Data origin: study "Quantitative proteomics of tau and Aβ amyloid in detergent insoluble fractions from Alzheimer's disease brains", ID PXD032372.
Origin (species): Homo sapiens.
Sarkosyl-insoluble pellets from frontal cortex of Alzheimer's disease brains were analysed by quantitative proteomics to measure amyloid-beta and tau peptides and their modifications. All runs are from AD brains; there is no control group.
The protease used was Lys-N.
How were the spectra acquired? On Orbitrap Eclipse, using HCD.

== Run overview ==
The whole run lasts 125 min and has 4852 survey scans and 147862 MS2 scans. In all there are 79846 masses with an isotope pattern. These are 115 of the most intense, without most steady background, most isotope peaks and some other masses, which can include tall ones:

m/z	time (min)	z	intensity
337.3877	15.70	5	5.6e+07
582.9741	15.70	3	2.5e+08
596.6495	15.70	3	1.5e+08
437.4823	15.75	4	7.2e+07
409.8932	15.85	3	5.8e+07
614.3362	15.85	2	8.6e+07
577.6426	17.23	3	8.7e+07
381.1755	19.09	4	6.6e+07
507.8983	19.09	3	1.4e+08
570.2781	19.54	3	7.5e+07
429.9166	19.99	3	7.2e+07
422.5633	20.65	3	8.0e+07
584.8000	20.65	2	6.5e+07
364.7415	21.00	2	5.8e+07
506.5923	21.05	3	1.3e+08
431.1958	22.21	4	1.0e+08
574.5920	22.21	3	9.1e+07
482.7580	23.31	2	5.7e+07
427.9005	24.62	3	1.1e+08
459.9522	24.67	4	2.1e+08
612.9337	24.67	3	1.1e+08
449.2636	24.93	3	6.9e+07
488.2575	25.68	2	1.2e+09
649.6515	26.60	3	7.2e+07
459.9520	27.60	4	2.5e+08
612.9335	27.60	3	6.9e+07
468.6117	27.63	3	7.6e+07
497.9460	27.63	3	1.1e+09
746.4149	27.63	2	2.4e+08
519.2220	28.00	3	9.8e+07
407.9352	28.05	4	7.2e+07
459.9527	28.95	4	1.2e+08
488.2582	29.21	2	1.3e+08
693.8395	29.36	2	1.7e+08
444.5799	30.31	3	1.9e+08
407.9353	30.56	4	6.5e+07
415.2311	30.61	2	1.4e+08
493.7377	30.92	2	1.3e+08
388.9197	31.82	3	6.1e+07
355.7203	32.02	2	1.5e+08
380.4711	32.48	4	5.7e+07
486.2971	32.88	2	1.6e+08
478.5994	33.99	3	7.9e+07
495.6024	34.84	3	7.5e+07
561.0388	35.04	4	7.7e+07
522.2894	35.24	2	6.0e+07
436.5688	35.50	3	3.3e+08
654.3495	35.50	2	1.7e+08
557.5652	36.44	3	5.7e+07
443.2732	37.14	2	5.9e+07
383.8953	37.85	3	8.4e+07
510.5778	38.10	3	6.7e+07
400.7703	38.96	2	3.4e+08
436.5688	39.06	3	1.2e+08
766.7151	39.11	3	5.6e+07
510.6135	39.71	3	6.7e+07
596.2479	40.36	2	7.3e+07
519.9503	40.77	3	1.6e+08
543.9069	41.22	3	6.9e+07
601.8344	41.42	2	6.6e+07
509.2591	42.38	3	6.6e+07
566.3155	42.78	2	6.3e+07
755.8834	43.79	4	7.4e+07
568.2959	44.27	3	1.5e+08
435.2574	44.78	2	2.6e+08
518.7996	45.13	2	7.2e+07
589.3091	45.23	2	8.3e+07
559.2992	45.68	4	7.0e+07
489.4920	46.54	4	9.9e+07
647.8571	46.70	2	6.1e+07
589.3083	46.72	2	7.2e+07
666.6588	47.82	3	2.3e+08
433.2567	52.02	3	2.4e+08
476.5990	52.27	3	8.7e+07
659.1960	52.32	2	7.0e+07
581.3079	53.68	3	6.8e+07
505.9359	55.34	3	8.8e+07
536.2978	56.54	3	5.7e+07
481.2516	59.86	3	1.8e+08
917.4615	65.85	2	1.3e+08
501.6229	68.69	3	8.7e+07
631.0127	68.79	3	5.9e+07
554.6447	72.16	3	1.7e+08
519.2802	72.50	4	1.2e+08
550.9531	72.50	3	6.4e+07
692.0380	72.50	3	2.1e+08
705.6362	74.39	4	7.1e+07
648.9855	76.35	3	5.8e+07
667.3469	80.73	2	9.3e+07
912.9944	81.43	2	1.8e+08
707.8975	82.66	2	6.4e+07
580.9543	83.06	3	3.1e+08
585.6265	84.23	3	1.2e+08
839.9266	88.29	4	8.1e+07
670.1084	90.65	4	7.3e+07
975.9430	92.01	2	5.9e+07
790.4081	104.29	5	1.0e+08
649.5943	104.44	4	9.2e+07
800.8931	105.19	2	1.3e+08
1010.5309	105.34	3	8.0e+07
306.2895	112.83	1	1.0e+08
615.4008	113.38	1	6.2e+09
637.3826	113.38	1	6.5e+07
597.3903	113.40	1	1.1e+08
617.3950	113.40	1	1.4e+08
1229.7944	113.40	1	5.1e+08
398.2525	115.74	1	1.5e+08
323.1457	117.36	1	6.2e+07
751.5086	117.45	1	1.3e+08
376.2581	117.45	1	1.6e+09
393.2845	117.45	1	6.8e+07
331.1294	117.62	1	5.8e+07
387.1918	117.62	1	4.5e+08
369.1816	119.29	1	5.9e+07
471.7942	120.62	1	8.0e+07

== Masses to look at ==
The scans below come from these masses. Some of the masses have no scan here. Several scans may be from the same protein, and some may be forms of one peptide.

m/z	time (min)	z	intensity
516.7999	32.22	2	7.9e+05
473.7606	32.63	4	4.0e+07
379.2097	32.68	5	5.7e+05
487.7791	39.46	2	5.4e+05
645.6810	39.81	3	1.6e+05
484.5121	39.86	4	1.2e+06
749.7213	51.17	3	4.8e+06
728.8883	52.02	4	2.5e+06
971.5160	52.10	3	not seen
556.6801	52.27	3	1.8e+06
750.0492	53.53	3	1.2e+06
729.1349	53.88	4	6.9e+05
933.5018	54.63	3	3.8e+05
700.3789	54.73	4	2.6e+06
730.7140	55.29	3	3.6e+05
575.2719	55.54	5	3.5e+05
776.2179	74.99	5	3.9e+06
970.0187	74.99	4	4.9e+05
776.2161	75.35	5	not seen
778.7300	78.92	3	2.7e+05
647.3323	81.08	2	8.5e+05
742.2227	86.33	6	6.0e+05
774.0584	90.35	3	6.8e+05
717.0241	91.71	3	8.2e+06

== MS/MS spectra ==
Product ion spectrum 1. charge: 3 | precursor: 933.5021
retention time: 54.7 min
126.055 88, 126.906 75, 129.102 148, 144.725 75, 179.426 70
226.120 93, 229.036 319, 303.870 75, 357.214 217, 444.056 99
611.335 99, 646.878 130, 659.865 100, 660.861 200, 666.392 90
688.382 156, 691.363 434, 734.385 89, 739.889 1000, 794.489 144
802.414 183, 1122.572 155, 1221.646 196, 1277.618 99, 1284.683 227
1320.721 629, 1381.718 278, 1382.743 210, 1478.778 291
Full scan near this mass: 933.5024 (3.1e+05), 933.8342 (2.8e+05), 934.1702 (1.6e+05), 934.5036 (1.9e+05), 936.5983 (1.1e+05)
Matched peaks:
357.214	y3
688.382	y6
802.414	y8
1284.683	y14
1381.718	y15
691.363	y15++
1478.778	y16
739.889	y16++
666.392	b6
794.489	b7
1221.646	b11
611.335	b11++
1320.721	b12
660.861	b12++
1122.572	y23-NH3++
Ranked matches: {"KPQLAQKPSQDVPPPATAAAGGPPHPQL": "90%"}
Protein: Synapsin-1 (SYN1, P17600)

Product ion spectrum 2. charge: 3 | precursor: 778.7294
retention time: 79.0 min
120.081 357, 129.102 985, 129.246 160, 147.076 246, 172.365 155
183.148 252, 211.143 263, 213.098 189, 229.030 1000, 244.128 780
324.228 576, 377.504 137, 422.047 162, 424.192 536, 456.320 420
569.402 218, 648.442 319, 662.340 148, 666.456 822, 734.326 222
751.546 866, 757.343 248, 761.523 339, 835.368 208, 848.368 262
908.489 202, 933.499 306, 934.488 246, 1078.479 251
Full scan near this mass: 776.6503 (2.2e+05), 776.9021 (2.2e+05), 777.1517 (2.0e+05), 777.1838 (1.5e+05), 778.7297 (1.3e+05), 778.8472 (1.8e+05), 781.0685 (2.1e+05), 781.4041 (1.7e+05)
Matched peaks:
213.098	y1
424.192	y3
734.326	y5
835.368	y6
129.102	b2++
933.499	b8
324.228	internal PLI
120.081	F immonium
Ranked matches: {"KKLGTEEFPLIDQTFYPNH[+57.0215]": "40%"}
Protein: Synapsin-1 (SYN1, P17600), if the peptide is right

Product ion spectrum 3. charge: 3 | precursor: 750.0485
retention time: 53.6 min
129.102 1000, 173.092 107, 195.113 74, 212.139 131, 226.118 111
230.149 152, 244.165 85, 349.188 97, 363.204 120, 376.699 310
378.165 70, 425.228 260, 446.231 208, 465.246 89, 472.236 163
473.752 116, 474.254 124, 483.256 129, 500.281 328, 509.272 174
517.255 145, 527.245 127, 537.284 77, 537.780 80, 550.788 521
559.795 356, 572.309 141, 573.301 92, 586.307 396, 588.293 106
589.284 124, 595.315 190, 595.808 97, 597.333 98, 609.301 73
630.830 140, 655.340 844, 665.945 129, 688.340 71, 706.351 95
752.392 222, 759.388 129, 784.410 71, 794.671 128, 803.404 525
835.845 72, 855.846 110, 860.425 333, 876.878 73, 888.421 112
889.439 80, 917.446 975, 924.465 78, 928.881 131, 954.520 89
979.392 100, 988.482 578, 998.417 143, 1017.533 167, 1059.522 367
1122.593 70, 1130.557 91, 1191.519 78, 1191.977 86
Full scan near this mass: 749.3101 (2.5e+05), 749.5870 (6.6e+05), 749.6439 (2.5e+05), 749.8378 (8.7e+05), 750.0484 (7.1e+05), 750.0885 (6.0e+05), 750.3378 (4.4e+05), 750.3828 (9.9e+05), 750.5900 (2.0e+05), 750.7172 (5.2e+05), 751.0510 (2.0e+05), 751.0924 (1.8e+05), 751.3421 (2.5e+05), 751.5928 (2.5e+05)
Matched peaks:
472.236	y4
609.301	y5
706.351	y6
803.404	y7
860.425	y8
917.446	y9
988.482	y10
1059.522	y11
1130.557	y12
655.340	b6
752.392	b7
376.699	b7++
425.228	b8++
473.752	b9++
1017.533	b10
509.272	b10++
559.795	b11++
595.315	b12++
630.830	b13++
550.788	b11-H2O++
586.307	b12-H2O++
173.092	internal AT
195.113	internal PP
226.118	internal PQ
363.204	internal PPPA
483.256	internal PATAAA
527.245	internal PSQDV
474.254	b9++ isotope
Ranked matches: {"KPSQDVPPPATAAAGGPPHPQLN[+0.9840]": "95%"}
Protein: Synapsin-1 (SYN1, P17600)

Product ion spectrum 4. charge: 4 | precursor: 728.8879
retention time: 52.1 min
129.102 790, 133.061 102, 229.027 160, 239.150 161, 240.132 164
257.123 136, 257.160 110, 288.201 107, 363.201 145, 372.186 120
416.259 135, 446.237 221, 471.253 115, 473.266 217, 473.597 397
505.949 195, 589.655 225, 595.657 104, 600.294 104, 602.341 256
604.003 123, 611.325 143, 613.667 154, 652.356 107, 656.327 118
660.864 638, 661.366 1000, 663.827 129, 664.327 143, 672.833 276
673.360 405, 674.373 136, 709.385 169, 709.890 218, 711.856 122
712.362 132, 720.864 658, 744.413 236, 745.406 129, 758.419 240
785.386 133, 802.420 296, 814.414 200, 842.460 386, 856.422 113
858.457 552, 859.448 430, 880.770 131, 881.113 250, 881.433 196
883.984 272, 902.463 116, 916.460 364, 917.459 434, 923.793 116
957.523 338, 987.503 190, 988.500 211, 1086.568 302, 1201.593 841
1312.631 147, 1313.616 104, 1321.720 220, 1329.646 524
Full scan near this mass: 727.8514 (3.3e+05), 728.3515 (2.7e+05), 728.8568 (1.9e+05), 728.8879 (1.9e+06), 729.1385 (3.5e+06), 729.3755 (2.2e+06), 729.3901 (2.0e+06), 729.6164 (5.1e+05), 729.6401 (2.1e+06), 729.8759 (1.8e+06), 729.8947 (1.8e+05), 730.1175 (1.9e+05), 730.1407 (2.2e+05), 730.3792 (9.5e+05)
Compared with scan 1, this peptide measures about 114.04 Da heavier. The peaks in common include that scan's b11++ and b12++. Shifted by that mass: scan 1's y3 to 471.253 (y4 here), y6 to 802.420 (y7 here), y8 to 916.460 (y9 here).
Matched peaks:
133.061	y1
471.253	y4
802.420	y7
859.448	y8
916.460	y9
987.503	y10
611.325	b11++
660.864	b12++
709.385	b13++
473.266	b13+++
785.386	y7-NH3
652.356	b12-NH3++
883.984	b17-NH3++
661.366	b12++ isotope
709.890	b13++ isotope
988.500	y10 isotope
Ranked matches: {"KPQLAQKPSQDVPPPATAAAGGPPHPQLN": "85%"}
Protein: Synapsin-1 (SYN1, P17600)

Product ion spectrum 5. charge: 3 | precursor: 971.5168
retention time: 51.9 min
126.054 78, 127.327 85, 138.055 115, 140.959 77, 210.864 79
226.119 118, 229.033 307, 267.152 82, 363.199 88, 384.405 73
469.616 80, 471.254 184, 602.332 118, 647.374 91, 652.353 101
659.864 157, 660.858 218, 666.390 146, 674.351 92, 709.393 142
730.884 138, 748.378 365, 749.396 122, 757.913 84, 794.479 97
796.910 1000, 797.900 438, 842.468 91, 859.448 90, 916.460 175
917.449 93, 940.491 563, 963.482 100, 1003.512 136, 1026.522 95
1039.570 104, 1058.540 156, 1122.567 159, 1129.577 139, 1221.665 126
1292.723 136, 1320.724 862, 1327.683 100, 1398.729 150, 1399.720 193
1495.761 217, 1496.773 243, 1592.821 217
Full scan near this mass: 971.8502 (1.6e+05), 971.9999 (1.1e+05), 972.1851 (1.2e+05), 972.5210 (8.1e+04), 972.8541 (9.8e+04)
The same neutral mass as scan 4, in a different charge state and at about the same time. Recurring here: that scan's b12++, b13++, y4, y8 and y9.
Matched peaks:
471.254	y4
859.448	y8
916.460	y9
1058.540	y11
1129.577	y12
1398.729	y15
1495.761	y16
748.378	y16++
1592.821	y17
796.910	y17++
666.390	b6
794.479	b7
1221.665	b11
1320.724	b12
660.858	b12++
709.393	b13++
757.913	b14++
602.332	b11-H2O++
652.353	b12-NH3++
749.396	b14-NH3++
1292.723	a12
226.119	internal PQ
363.199	internal PPPA
1496.773	y16 isotope
Ranked matches: {"KPQLAQKPSQDVPPPATAAAGGPPHPQLN": "90%"}
Protein: Synapsin-1 (SYN1, P17600)

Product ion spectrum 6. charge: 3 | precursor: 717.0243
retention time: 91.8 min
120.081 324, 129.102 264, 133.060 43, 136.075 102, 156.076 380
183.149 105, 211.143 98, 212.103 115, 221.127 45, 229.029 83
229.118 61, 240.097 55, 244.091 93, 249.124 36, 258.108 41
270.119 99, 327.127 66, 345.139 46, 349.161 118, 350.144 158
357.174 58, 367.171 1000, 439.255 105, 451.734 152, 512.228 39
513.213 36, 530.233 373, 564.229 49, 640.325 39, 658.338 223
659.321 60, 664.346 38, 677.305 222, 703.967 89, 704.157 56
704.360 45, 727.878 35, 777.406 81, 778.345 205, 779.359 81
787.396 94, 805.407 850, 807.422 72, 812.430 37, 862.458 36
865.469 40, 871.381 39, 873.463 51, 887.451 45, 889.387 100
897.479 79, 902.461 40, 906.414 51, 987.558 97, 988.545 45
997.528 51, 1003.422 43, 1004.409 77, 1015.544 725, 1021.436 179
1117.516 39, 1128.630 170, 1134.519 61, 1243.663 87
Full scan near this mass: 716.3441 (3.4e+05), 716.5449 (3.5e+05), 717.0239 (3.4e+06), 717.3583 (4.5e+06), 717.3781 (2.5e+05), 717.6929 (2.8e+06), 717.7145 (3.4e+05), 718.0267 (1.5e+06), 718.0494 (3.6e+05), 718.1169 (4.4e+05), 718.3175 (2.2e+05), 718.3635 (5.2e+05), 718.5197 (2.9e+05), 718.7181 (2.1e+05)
Matched peaks:
156.076	y1
270.119	y2
367.171	y3
530.233	y4
677.305	y5
778.345	y6
906.414	y7
1021.436	y8
1134.519	y9
658.338	b6
805.407	b7
902.461	b8
451.734	b8++
1015.544	b9
1128.630	b10
1243.663	b11
349.161	y3-H2O
350.144	y3-NH3
512.228	y4-H2O
513.213	y4-NH3
889.387	y7-NH3
1003.422	y8-H2O
1004.409	y8-NH3
640.325	b6-H2O
787.396	b7-H2O
997.528	b9-H2O
727.878	b13-H2O++
183.149	internal PL-CO
211.143	internal PL
212.103	internal PN
221.127	internal TF-CO
229.118	internal ID
244.091	internal DQ
249.124	internal TF
327.127	internal DQT-H2O
345.139	internal DQT
357.174	internal IDQ
439.255	internal PLID
120.081	F immonium
136.075	Y immonium
Ranked matches: {"KLGTEEFPLIDQTFYPNH": "99%"}
Protein: Synapsin-1 (SYN1, P17600)

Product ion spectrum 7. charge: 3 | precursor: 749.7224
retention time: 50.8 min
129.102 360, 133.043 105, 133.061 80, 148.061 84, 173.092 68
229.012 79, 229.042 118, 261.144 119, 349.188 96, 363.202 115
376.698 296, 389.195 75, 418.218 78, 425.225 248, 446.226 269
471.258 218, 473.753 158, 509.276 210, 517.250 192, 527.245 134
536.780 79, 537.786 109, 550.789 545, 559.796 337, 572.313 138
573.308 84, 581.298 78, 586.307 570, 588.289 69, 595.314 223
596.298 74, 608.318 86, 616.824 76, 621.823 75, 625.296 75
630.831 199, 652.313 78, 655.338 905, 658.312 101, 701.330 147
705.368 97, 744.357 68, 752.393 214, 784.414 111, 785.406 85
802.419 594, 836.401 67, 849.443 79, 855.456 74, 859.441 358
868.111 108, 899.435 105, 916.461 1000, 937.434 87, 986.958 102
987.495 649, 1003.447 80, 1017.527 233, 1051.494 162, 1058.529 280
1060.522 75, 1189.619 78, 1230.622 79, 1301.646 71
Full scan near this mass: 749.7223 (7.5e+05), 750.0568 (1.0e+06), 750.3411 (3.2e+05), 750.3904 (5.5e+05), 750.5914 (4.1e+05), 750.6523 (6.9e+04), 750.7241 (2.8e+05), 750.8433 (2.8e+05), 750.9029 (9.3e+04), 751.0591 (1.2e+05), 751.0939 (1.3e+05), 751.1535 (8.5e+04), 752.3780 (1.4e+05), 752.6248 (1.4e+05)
Relative to scan 3, this peptide measures about 0.98 Da lighter. Recurring here: that scan's b7++, b8++, b9++, b10, b10++, b11++, b12++ and b13++. Shifted by that mass: scan 3's y4 to 471.258, y5 to 608.318, y6 to 705.368, y7 to 802.419, y8 to 859.441.
Matched peaks:
133.061	y1
471.258	y4
608.318	y5
705.368	y6
802.419	y7
859.441	y8
916.461	y9
987.495	y10
1058.529	y11
1230.622	y13
1301.646	y14
655.338	b6
752.393	b7
376.698	b7++
849.443	b8
425.225	b8++
473.753	b9++
1017.527	b10
509.276	b10++
559.796	b11++
1189.619	b12
595.314	b12++
630.831	b13++
899.435	y9-NH3
550.789	b11-H2O++
586.307	b12-H2O++
621.823	b13-H2O++
173.092	internal AT
363.202	internal PPPA
389.195	internal GPPH
527.245	internal PSQDV
Ranked matches: {"KPSQDVPPPATAAAGGPPHPQLN": "99%"}
Protein: Synapsin-1 (SYN1, P17600)

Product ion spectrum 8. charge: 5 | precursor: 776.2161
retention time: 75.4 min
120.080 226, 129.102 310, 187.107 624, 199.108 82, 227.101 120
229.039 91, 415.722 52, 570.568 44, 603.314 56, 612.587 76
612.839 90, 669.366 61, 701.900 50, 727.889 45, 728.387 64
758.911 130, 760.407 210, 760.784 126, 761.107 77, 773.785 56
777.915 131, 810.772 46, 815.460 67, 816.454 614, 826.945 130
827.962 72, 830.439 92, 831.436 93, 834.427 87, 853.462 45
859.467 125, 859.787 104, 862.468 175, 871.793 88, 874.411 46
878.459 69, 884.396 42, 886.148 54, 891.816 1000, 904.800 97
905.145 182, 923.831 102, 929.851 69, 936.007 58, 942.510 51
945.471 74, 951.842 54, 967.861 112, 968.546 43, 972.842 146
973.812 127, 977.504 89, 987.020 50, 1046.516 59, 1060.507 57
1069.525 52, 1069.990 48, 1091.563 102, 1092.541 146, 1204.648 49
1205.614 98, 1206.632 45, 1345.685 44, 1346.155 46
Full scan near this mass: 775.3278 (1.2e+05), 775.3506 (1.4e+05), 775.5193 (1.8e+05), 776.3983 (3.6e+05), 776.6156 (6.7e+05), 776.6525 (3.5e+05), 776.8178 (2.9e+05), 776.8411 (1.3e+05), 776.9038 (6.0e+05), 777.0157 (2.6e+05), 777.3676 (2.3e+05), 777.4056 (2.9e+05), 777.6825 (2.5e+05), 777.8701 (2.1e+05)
Matched peaks:
816.454	y14++
760.407	y20+++
859.467	y23+++
891.816	y24+++
830.439	b8
415.722	b8++
977.504	b9
1091.563	b10
1204.648	b11
199.108	b2-NH3
120.080	F immonium
831.436	b8 isotope
Ranked matches: {"KSQSLTNAFNLPEPAPPRPSLSQDEVKAETIRSLR": "60%"}
Protein: Synapsin-1 (SYN1, P17600), if the peptide is right

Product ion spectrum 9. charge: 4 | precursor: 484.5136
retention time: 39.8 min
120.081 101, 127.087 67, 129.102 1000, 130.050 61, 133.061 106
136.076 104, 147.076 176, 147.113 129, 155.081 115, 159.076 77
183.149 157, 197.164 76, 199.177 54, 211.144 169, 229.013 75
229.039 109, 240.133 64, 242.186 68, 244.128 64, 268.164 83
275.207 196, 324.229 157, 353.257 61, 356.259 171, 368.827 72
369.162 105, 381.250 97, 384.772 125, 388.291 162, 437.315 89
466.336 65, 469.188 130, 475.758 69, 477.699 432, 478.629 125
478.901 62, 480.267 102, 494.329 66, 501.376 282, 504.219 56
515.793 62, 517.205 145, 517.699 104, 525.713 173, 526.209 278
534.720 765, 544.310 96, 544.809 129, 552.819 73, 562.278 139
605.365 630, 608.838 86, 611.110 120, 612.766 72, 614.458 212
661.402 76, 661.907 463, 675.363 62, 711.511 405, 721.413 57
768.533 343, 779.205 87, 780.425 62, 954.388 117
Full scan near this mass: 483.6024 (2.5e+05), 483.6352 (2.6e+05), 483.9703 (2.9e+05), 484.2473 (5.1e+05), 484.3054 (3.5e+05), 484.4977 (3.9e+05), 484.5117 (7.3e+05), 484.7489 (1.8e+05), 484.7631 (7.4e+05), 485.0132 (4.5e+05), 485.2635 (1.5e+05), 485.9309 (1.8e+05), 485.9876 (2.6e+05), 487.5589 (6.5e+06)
Matched peaks:
147.113	y1
275.207	y2
388.291	y3
501.376	y4
614.458	y5
711.511	y6
356.259	y6++
768.533	y7
384.772	y7++
954.388	b8
477.699	b8++
534.720	b9++
612.766	b11++
129.102	y1-H2O
469.188	b8-NH3++
525.713	b9-H2O++
526.209	b9-NH3++
268.164	internal GPL
324.229	internal PLI
381.250	internal GPLI
437.315	internal PLII
Ranked matches: {"[+43.0058]-KHNEETGDNVGPLIIKK": "85%"}
Protein: CDGSH iron-sulfur domain-containing protein 1 (CISD1, Q9NZ45)

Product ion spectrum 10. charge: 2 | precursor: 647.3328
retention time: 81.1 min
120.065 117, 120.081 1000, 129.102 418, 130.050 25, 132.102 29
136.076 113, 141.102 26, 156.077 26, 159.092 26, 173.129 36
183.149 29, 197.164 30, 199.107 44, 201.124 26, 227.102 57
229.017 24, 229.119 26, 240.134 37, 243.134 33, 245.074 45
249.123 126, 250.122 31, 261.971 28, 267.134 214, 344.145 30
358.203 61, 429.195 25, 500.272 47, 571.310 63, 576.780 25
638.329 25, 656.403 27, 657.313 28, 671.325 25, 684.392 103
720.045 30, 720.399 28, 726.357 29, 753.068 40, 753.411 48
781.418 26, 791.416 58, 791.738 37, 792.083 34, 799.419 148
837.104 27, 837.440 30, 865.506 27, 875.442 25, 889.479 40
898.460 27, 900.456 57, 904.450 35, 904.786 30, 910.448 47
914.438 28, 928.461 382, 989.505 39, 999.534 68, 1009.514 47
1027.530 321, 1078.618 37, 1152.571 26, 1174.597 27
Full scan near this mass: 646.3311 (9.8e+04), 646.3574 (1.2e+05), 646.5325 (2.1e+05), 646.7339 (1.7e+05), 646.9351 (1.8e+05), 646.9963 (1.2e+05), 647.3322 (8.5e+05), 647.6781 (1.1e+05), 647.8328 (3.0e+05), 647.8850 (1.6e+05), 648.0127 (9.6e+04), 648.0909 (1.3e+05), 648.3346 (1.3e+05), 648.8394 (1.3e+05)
Matched peaks:
120.065	y1
267.134	y2
500.272	b4
571.310	b5
684.392	b6
799.419	b7
928.461	b8
1027.530	b9
1174.597	b10
249.123	y2-H2O
240.134	b2-H2O
910.448	b8-H2O
1009.514	b9-H2O
999.534	a9
638.329	prec-H2O++
201.124	internal LD-CO
229.119	internal LD
243.134	internal EL
245.074	internal DE
344.145	internal DEV
429.195	internal EALD
120.081	F immonium
Ranked matches: {"KELEALDEVFT": "99%"}
Protein: Neudesin (NENF, Q9UMX5)

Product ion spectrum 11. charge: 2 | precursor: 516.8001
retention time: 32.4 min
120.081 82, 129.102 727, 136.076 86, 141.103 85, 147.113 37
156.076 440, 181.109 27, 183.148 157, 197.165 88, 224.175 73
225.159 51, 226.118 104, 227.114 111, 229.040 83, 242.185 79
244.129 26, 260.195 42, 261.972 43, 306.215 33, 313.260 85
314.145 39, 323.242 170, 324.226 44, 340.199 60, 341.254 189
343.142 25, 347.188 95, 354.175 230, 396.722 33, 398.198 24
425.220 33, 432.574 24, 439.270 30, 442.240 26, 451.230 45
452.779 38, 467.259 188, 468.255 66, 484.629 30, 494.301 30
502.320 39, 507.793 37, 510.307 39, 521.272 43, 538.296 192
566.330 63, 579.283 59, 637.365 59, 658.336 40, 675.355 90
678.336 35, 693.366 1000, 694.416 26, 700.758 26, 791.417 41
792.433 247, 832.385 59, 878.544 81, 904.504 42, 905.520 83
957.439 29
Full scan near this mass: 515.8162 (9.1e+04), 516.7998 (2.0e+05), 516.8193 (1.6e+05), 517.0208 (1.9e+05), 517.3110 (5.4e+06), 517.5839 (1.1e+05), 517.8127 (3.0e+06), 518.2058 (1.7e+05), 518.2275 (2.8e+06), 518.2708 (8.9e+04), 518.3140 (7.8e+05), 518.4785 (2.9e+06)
Matched peaks:
147.113	y1
260.195	y2
678.336	y6
791.417	y7
904.504	y8
242.185	b2
129.102	y1-H2O
224.175	b2-H2O
225.159	b2-NH3
507.793	prec-H2O++
Ranked matches: {"KLLTDSDLK": "85%"}
Protein: Protein PALS2 (PALS2, Q9NZW5)
Likely co-fragmented peptide: KLVPQQLAH, charge 2, m/z 517.31; its peaks: y1 156.076, y2 227.114, y3 340.199, b3 341.254, y4 468.255, y6 693.366, y7 792.433, b8 878.544, y8 905.520

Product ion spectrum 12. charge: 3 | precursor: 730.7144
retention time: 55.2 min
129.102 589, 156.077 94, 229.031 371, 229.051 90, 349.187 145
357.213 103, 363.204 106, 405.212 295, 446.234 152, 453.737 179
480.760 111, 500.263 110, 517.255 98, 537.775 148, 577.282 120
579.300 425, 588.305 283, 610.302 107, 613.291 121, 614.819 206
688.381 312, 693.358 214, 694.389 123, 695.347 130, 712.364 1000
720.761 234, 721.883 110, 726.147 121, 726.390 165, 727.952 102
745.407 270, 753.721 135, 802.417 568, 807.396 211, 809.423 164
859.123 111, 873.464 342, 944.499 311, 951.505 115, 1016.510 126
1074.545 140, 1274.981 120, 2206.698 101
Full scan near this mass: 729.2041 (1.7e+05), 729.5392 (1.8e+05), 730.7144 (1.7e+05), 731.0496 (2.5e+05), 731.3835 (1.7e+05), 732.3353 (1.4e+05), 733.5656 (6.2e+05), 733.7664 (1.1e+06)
Relative to scan 1, the neutral mass is about 608.36 Da lighter. The peaks in common include scan 1's y3, y6 and y8. Moved by the same mass: that scan's b11 to 613.291 (b5 here), b12 to 712.364 (b6 here).
Matched peaks:
357.213	y3
688.381	y6
745.407	y7
802.417	y8
873.464	y9
944.499	y10
613.291	b5
712.364	b6
809.423	b7
405.212	b7++
453.737	b8++
1074.545	b10
537.775	b10++
588.305	b11++
695.347	b6-NH3
579.300	b11-H2O++
614.819	b12-H2O++
363.204	internal PPPA
Ranked matches: {"KPSQD[+57.0215]VPPPATAAAGGPPHPQL": "65%"}
Protein: Synapsin-1 (SYN1, P17600), if the peptide is right

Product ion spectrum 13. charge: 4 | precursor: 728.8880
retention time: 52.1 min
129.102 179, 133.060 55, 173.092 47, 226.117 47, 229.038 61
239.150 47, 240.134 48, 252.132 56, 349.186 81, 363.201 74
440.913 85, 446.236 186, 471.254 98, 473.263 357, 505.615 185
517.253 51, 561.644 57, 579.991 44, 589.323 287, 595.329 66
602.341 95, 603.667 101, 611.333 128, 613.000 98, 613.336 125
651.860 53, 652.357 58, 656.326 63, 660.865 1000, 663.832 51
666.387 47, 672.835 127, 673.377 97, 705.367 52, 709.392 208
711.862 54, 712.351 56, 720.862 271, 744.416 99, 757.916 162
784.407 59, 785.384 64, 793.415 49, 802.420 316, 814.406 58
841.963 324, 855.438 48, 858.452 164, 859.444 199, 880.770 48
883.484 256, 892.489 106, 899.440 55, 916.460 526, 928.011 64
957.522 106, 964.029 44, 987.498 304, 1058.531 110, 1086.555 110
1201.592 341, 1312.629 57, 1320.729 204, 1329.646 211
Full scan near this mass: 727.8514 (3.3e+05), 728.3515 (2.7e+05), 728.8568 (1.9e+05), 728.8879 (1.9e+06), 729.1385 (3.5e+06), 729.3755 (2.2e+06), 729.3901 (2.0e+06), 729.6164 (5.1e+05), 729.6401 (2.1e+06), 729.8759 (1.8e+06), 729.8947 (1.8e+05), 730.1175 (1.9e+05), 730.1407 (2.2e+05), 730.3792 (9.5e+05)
Same precursor as scan 4 and at about the same time. The peaks in common include scan 4's b13++, b13+++, y1, y4, y7, y8, y9 and y10.
Matched peaks:
133.060	y1
471.254	y4
705.367	y6
802.420	y7
859.444	y8
916.460	y9
987.498	y10
1058.531	y11
666.387	b6
611.333	b11++
1320.729	b12
660.865	b12++
440.913	b12+++
709.392	b13++
473.263	b13+++
757.916	b14++
505.615	b14+++
841.963	b16++
561.644	b16+++
892.489	b17++
595.329	b17+++
928.011	b18++
899.440	y9-NH3
651.860	b12-H2O++
652.357	b12-NH3++
883.484	b17-H2O++
173.092	internal AT
226.117	internal PQ
252.132	internal GPP
363.201	internal PPPA
Ranked matches: {"KPQLAQKPSQDVPPPATAAAGGPPHPQLN": "98%"}
Protein: Synapsin-1 (SYN1, P17600)

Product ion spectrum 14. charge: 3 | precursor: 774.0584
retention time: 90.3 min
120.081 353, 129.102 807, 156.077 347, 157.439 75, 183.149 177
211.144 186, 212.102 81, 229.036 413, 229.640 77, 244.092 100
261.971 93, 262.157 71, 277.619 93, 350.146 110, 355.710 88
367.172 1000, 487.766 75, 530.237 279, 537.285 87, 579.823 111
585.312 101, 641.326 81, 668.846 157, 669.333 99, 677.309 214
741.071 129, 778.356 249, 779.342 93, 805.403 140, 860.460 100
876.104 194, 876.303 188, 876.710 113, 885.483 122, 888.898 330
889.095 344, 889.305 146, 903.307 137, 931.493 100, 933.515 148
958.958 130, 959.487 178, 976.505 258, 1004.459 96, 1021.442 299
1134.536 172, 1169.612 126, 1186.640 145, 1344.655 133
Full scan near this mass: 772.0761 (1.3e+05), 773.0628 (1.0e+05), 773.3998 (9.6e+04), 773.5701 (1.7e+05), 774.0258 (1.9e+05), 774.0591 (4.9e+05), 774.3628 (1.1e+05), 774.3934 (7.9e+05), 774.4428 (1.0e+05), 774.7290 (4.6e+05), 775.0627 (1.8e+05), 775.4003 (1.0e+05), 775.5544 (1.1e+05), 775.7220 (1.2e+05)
Against scan 6, the neutral mass is about 171.10 Da heavier. Recurring here: that scan's y1, y3, y4, y5, y6, y8 and y9. Shifted by that mass, divided by the ion's charge: that scan's b7 to 976.505 (b8 here), b8++ to 537.285 (b9++ here), b9 to 1186.640 (b10 here).
Matched peaks:
156.077	y1
367.172	y3
530.237	y4
677.309	y5
778.356	y6
1021.442	y8
1134.536	y9
1344.655	y11
976.505	b8
537.285	b9++
1186.640	b10
350.146	y3-NH3
959.487	b8-NH3
1169.612	b10-NH3
585.312	b10-NH3++
183.149	internal PL-CO
211.144	internal PL
212.102	internal PN
244.092	internal DQ
120.081	F immonium
Ranked matches: {"KK[+43.0058]LGTEEFPLIDQTFYPNH": "70%", "[+43.0058]-KKLGTEEFPLIDQTFYPNH": "10%", "K[+43.0058]KLGTEEFPLIDQTFYPNH": "5%"}
Positional isomers that this scan does not fully resolve.
Protein: Synapsin-1 (SYN1, P17600)

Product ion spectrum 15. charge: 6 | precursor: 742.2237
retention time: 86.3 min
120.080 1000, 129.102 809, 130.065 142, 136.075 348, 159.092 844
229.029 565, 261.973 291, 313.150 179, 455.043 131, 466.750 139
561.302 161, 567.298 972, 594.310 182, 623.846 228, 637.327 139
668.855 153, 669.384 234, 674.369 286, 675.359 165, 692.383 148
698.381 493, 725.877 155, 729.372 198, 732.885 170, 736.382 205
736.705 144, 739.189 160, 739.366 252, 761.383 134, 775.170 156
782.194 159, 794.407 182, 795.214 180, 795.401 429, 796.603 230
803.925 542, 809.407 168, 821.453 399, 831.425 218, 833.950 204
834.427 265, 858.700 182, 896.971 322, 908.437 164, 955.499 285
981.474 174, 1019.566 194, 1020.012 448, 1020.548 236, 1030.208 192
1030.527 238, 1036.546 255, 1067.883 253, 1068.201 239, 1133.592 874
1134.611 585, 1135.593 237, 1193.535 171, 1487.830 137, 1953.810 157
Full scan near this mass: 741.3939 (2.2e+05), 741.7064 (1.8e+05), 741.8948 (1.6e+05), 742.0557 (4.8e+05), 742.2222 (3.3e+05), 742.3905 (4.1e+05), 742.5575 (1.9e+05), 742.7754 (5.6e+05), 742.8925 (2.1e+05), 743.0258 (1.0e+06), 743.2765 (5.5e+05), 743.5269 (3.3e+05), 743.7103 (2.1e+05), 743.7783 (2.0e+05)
Matched peaks:
561.302	y4
821.453	y6
1036.546	y8
1133.592	y9
567.298	y9++
623.846	y10++
1487.830	y13
669.384	b6
698.381	b12++
803.925	b14++
896.971	b15++
834.427	b21+++
466.750	y7-NH3++
313.150	internal PSQ
120.080	F immonium
159.092	W immonium
Ranked matches: {"KGEILQIVNREDPNWWQASHVKEGGSAGLIPSQFLEEKR isolated at M+2": "90%"}
Protein: Protein PALS2 (PALS2, Q9NZW5)

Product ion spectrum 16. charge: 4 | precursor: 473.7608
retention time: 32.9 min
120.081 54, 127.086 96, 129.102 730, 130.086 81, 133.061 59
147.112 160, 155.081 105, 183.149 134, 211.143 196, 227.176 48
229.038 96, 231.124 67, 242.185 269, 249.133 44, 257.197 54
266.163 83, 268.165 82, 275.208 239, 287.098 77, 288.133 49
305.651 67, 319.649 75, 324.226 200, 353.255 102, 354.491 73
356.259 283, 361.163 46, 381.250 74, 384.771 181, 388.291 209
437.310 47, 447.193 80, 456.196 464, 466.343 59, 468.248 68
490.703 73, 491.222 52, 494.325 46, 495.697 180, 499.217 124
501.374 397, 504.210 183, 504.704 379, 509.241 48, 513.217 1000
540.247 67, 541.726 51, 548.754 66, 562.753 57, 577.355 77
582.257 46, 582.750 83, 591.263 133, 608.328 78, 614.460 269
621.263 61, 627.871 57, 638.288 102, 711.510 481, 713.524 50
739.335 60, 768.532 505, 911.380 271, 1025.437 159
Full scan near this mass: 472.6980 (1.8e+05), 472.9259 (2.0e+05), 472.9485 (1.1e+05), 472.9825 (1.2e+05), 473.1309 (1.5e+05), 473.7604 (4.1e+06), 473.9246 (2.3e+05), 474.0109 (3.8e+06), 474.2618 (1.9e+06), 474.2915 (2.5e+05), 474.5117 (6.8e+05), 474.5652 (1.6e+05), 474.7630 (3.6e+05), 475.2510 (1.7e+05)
Compared with scan 9, this peptide measures about 43.01 Da lighter. The peaks in common include that scan's y2, y3, y4, y5, y6, y6++, y7 and y7++. Moved by the same mass, divided by the ion's charge: that scan's b8 to 911.380, b8++ to 456.196, b9++ to 513.217, b11++ to 591.263.
Matched peaks:
147.112	y1
275.208	y2
388.291	y3
501.374	y4
614.460	y5
711.510	y6
356.259	y6++
768.532	y7
384.771	y7++
577.355	y11++
627.871	y12++
266.163	b2
509.241	b4
638.288	b5
319.649	b5++
739.335	b6
911.380	b8
456.196	b8++
1025.437	b9
513.217	b9++
562.753	b10++
591.263	b11++
129.102	y1-H2O
130.086	y1-NH3
257.197	y2-H2O
249.133	b2-NH3
621.263	b5-NH3
361.163	b6-H2O++
447.193	b8-H2O++
504.210	b9-H2O++
504.704	b9-NH3++
582.257	b11-H2O++
582.750	b11-NH3++
127.086	internal GP-CO
155.081	internal GP
183.149	internal PL-CO
211.143	internal PL
227.176	internal LI
242.185	internal IK
268.165	internal GPL
287.098	internal GDN
324.226	internal PLI
381.250	internal GPLI
437.310	internal PLII
Ranked matches: {"KHNEETGDNVGPLIIKK": "99%"}
Protein: CDGSH iron-sulfur domain-containing protein 1 (CISD1, Q9NZ45)

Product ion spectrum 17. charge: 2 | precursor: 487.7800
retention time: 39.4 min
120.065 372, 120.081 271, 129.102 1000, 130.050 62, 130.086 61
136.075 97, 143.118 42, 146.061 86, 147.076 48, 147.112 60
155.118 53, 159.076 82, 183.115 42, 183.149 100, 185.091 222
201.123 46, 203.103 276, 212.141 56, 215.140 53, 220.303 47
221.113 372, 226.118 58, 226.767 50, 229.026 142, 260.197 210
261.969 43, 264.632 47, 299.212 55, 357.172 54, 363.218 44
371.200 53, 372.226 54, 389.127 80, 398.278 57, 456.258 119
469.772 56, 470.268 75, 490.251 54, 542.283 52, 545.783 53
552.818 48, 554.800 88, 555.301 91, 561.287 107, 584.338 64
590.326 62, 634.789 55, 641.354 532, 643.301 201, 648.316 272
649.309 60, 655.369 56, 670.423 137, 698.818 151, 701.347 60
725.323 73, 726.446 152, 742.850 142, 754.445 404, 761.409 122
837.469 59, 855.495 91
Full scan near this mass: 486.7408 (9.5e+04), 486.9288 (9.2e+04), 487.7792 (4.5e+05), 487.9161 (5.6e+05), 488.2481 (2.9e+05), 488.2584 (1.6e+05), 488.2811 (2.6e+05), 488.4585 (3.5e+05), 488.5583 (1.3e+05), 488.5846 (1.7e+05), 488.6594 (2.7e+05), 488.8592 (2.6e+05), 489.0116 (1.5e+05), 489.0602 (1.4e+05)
Matched peaks:
120.065	y1
221.113	y2
299.212	b3
398.278	b4
584.338	b6
641.354	b7
754.445	b8
855.495	b9
203.103	y2-H2O
183.115	b2-NH3
837.469	b9-H2O
726.446	a8
Ranked matches: {"KAVVDAGITT": "99%"}
Protein: Protein PALS2 (PALS2, Q9NZW5)

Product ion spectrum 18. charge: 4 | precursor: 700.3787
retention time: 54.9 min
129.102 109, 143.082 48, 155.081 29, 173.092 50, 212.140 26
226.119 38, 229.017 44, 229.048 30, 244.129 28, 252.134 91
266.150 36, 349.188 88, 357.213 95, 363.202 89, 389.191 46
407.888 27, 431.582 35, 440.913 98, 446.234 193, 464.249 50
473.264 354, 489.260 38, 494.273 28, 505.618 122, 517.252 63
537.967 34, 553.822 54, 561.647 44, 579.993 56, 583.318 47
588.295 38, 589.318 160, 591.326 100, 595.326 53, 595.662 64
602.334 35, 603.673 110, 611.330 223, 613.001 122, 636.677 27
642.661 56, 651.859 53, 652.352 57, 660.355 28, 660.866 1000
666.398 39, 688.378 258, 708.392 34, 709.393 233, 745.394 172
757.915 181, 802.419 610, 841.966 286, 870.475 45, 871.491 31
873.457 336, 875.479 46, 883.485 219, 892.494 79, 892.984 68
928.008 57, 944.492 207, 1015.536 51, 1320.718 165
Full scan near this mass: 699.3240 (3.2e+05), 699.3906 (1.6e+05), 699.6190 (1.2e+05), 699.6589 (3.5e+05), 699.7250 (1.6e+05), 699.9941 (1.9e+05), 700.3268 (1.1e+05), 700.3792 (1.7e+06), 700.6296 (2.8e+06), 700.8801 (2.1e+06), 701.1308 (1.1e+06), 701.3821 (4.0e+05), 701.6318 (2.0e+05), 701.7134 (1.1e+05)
Same neutral mass as scan 1, at another charge and at about the same time. Shared peaks include that scan's b6, b11++, b12, b12++, y3, y6 and y8.
Matched peaks:
357.213	y3
494.273	y4
591.326	y5
688.378	y6
745.394	y7
802.419	y8
873.457	y9
944.492	y10
1015.536	y11
666.398	b6
553.822	b10++
611.330	b11++
407.888	b11+++
1320.718	b12
660.866	b12++
440.913	b12+++
709.393	b13++
473.264	b13+++
757.915	b14++
505.618	b14+++
537.967	b15+++
841.966	b16++
561.647	b16+++
892.494	b17++
595.326	b17+++
928.008	b18++
602.334	b11-H2O++
651.859	b12-H2O++
652.352	b12-NH3++
883.485	b17-H2O++
143.082	internal AA
155.081	internal GP
173.092	internal AT
226.119	internal PQ
244.129	internal ATA
252.134	internal GPP
266.150	internal PPA
363.202	internal PPPA
389.191	internal GPPH
464.249	internal PPPAT
595.662	b17+++ isotope
Ranked matches: {"KPQLAQKPSQDVPPPATAAAGGPPHPQL": "99%"}
Protein: Synapsin-1 (SYN1, P17600)

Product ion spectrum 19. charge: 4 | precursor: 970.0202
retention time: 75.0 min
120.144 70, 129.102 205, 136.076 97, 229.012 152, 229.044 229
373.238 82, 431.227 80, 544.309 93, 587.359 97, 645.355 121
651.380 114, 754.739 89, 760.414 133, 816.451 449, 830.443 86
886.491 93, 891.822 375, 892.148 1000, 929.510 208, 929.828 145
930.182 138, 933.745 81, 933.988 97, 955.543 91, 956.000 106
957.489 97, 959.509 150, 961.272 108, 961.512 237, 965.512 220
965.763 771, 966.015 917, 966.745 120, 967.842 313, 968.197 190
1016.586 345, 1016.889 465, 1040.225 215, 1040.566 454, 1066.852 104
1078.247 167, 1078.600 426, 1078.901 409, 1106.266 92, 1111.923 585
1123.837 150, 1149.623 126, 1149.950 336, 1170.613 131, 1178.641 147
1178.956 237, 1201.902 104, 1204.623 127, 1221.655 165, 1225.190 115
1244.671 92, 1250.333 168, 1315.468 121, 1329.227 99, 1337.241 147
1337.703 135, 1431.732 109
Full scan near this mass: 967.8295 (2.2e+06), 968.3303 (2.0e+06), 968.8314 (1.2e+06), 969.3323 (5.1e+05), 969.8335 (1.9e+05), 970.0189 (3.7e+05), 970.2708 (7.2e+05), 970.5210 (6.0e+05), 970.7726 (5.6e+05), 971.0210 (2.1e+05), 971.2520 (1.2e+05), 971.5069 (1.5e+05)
Matched peaks:
373.238	y6++
651.380	y11++
816.451	y14++
760.414	y20+++
1337.241	y24++
891.822	y24+++
929.510	y25+++
1040.225	y28+++
1078.247	y29+++
1111.923	y30+++
1149.623	y31+++
1178.641	y32+++
1250.333	y34+++
431.227	b4
544.309	b5
645.355	b6
830.443	b8
1204.623	b11
956.000	y17-H2O++
959.509	b9-H2O
966.015	b18-H2O++
965.512	prec-H2O++++
965.763	prec-NH3++++
1040.566	y28+++ isotope
1149.950	y31+++ isotope
Ranked matches: {"KSQSLTNAFNLPEPAPPRPSLSQDEVKAETIRSLR": "90%"}
Protein: Synapsin-1 (SYN1, P17600)

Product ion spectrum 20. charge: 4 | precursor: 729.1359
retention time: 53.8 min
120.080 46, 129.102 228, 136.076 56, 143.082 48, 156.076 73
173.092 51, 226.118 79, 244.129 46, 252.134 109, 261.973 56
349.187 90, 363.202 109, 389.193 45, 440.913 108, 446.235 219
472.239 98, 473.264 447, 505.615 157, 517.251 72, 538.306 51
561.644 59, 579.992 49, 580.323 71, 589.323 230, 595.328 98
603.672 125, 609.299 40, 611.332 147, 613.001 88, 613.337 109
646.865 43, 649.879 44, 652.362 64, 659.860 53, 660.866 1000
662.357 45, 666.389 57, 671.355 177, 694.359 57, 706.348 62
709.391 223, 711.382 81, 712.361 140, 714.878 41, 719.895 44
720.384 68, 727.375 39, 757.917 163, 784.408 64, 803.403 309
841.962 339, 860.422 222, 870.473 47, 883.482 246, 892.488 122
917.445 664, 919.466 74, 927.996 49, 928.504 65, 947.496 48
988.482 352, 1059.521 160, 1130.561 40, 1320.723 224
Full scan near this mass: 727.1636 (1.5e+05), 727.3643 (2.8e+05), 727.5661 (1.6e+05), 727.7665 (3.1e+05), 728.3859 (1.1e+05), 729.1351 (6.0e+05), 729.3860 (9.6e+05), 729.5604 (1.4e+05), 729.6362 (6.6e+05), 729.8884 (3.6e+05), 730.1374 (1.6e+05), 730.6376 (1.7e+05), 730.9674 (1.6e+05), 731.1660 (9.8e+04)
Compared with scan 5, this peptide measures about 0.99 Da heavier. Recurring here: scan 5's b6, b12, b12++, b13++ and b14++. Shifted by that mass: scan 5's y4 to 472.239, y8 to 860.422, y9 to 917.445, y11 to 1059.521, y12 to 1130.561.
Matched peaks:
472.239	y4
609.299	y5
706.348	y6
803.403	y7
860.422	y8
917.445	y9
988.482	y10
1059.521	y11
1130.561	y12
666.389	b6
611.332	b11++
1320.723	b12
660.866	b12++
440.913	b12+++
709.391	b13++
473.264	b13+++
757.917	b14++
505.615	b14+++
841.962	b16++
561.644	b16+++
892.488	b17++
595.328	b17+++
927.996	b18++
883.482	b17-H2O++
143.082	internal AA
173.092	internal AT
226.118	internal PQ
244.129	internal ATA
252.134	internal GPP
363.202	internal PPPA
389.193	internal GPPH
928.504	b18++ isotope
Ranked matches: {"KPQLAQKPSQDVPPPATAAAGGPPHPQLN[+0.9840]": "98%"}
Protein: Synapsin-1 (SYN1, P17600)

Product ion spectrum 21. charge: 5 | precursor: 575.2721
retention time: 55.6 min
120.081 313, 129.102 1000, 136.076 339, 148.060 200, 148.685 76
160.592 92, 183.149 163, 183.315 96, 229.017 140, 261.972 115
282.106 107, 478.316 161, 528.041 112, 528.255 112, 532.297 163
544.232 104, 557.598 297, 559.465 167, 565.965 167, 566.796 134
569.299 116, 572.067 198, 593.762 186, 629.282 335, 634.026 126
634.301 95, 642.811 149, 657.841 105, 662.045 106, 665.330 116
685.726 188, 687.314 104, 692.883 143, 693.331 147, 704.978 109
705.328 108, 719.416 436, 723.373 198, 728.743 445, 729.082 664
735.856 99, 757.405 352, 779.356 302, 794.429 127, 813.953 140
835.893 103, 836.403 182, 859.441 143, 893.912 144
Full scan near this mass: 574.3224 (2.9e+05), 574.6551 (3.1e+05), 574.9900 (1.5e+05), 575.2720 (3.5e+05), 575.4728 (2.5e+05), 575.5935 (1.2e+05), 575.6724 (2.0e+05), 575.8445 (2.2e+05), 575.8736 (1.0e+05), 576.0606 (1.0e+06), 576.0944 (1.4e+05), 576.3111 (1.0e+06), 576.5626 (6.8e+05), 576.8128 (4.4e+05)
Matched peaks:
544.232	y7++
593.762	y8++
629.282	y9++
693.331	y10++
779.356	y12++
835.893	y13++
557.598	y13+++
478.316	b4
794.429	b7-NH3
120.081	F immonium
136.076	Y immonium
Ranked matches: {"KIVHAFDM[+15.9949]EDLGDKAVYC[+57.0215]RC[+57.0215]WRS": "90%"}
Protein: CDGSH iron-sulfur domain-containing protein 1 (CISD1, Q9NZ45)

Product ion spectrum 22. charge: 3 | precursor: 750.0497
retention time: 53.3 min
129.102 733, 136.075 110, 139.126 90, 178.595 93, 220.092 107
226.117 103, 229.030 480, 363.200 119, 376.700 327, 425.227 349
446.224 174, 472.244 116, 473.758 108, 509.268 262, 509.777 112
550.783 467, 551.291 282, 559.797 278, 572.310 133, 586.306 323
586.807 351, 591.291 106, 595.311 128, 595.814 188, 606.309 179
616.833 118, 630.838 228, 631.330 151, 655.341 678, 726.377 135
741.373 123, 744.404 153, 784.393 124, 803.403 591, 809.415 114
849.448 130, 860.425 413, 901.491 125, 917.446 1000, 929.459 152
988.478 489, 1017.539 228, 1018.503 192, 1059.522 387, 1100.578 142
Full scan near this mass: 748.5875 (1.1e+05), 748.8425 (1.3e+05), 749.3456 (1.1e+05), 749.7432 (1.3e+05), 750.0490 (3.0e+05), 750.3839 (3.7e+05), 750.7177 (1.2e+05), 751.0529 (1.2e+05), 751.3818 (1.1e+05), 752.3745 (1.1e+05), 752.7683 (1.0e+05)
Same precursor as scan 3 and at about the same time. The peaks in common include scan 3's b12++, b13++, y4, y7, y8, y9, y10 and y11.
Matched peaks:
472.244	y4
803.403	y7
860.425	y8
917.446	y9
988.478	y10
1059.522	y11
655.341	b6
376.700	b7++
849.448	b8
425.227	b8++
473.758	b9++
1017.539	b10
509.268	b10++
559.797	b11++
595.311	b12++
630.838	b13++
929.459	b9-NH3
1100.578	b11-H2O
550.783	b11-H2O++
551.291	b11-NH3++
586.306	b12-H2O++
586.807	b12-NH3++
226.117	internal PQ
363.200	internal PPPA
595.814	b12++ isotope
Ranked matches: {"KPSQDVPPPATAAAGGPPHPQLN[+0.9840]": "90%", "KPSQDVPPPATAAAGGPPHPQ[+0.9840]LN": "10%"}
Positional isomers that this scan does not fully resolve.
Protein: Synapsin-1 (SYN1, P17600)

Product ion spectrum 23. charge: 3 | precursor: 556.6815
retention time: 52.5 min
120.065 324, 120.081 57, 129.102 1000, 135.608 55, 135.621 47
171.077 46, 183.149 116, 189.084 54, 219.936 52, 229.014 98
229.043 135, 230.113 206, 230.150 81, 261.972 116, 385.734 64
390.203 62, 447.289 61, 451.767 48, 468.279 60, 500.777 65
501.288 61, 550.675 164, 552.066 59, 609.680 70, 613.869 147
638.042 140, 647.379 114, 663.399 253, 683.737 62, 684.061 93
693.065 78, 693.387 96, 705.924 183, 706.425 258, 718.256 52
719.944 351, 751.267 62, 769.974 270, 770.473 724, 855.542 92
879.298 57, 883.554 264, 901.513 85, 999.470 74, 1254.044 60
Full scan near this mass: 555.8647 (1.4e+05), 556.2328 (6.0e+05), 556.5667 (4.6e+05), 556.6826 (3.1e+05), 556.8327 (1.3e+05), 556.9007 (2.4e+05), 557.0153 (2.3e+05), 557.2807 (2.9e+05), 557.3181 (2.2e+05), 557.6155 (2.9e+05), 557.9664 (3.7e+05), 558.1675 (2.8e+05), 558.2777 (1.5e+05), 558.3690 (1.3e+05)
Matched peaks:
500.777	y10++
613.869	y12++
663.399	y13++
719.944	y14++
770.473	y15++
230.150	b2
550.675	prec-H2O+++
Ranked matches: {"KTLVLIGAQGVGRRSL": "90%"}
Protein: Protein PALS2 (PALS2, Q9NZW5) (or a close relative)

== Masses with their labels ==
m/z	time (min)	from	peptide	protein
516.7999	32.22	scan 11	KLLTDSDLK	PALS2
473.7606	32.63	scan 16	KHNEETGDNVGPLIIKK	CISD1
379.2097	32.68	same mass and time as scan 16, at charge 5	KHNEETGDNVGPLIIKK	CISD1
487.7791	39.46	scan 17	KAVVDAGITT	PALS2
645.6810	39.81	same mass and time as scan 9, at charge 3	[+43.0058]-KHNEETGDNVGPLIIKK	CISD1
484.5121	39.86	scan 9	[+43.0058]-KHNEETGDNVGPLIIKK	CISD1
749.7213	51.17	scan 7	KPSQDVPPPATAAAGGPPHPQLN	SYN1
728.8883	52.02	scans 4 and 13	KPQLAQKPSQDVPPPATAAAGGPPHPQLN	SYN1
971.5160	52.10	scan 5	KPQLAQKPSQDVPPPATAAAGGPPHPQLN	SYN1
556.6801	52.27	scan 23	KTLVLIGAQGVGRRSL	PALS2 (or a close relative)
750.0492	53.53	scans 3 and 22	KPSQDVPPPATAAAGGPPHPQLN[+0.9840]	SYN1
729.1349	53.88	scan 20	KPQLAQKPSQDVPPPATAAAGGPPHPQLN[+0.9840]	SYN1
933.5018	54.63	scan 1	KPQLAQKPSQDVPPPATAAAGGPPHPQL	SYN1
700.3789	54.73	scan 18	KPQLAQKPSQDVPPPATAAAGGPPHPQL	SYN1
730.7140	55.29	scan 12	KPSQD[+57.0215]VPPPATAAAGGPPHPQL (uncertain)	SYN1, if the peptide is right
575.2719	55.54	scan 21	KIVHAFDM[+15.9949]EDLGDKAVYC[+57.0215]RC[+57.0215]WRS	CISD1
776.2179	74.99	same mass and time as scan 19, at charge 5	KSQSLTNAFNLPEPAPPRPSLSQDEVKAETIRSLR	SYN1
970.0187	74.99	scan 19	KSQSLTNAFNLPEPAPPRPSLSQDEVKAETIRSLR	SYN1
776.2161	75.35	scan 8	KSQSLTNAFNLPEPAPPRPSLSQDEVKAETIRSLR (uncertain)	SYN1, if the peptide is right
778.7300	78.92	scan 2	KKLGTEEFPLIDQTFYPNH[+57.0215] (only a guess)	SYN1, if the peptide is right
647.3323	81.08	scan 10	KELEALDEVFT	NENF
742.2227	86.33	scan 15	KGEILQIVNREDPNWWQASHVKEGGSAGLIPSQFLEEKR isolated at M+2	PALS2
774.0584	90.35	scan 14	KK[+43.0058]LGTEEFPLIDQTFYPNH (site uncertain)	SYN1
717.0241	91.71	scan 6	KLGTEEFPLIDQTFYPNH	SYN1

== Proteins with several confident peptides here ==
- Scans 1, 3, 4, 5, 6, 7, 13, 14, 18, 19, 20 and 22: 6 peptides of Synapsin-1 (SYN1, P17600). These scans cover residues 237-255 and 633-696 of its 705 residues. Scans 2, 8 and 12 may belong here too.
- Scans 9, 16 and 21: 2 peptides of CDGSH iron-sulfur domain-containing protein 1 (CISD1, Q9NZ45). These scans cover residues 55-77 and 89-105 of its 108 residues.
- Scans 11, 15, 17 and 23: 4 peptides of Protein PALS2 (PALS2, Q9NZW5). These scans cover residues 245-283, 339-354 and 469-487 of its 540 residues. 1 of the peptides could also come from a close relative.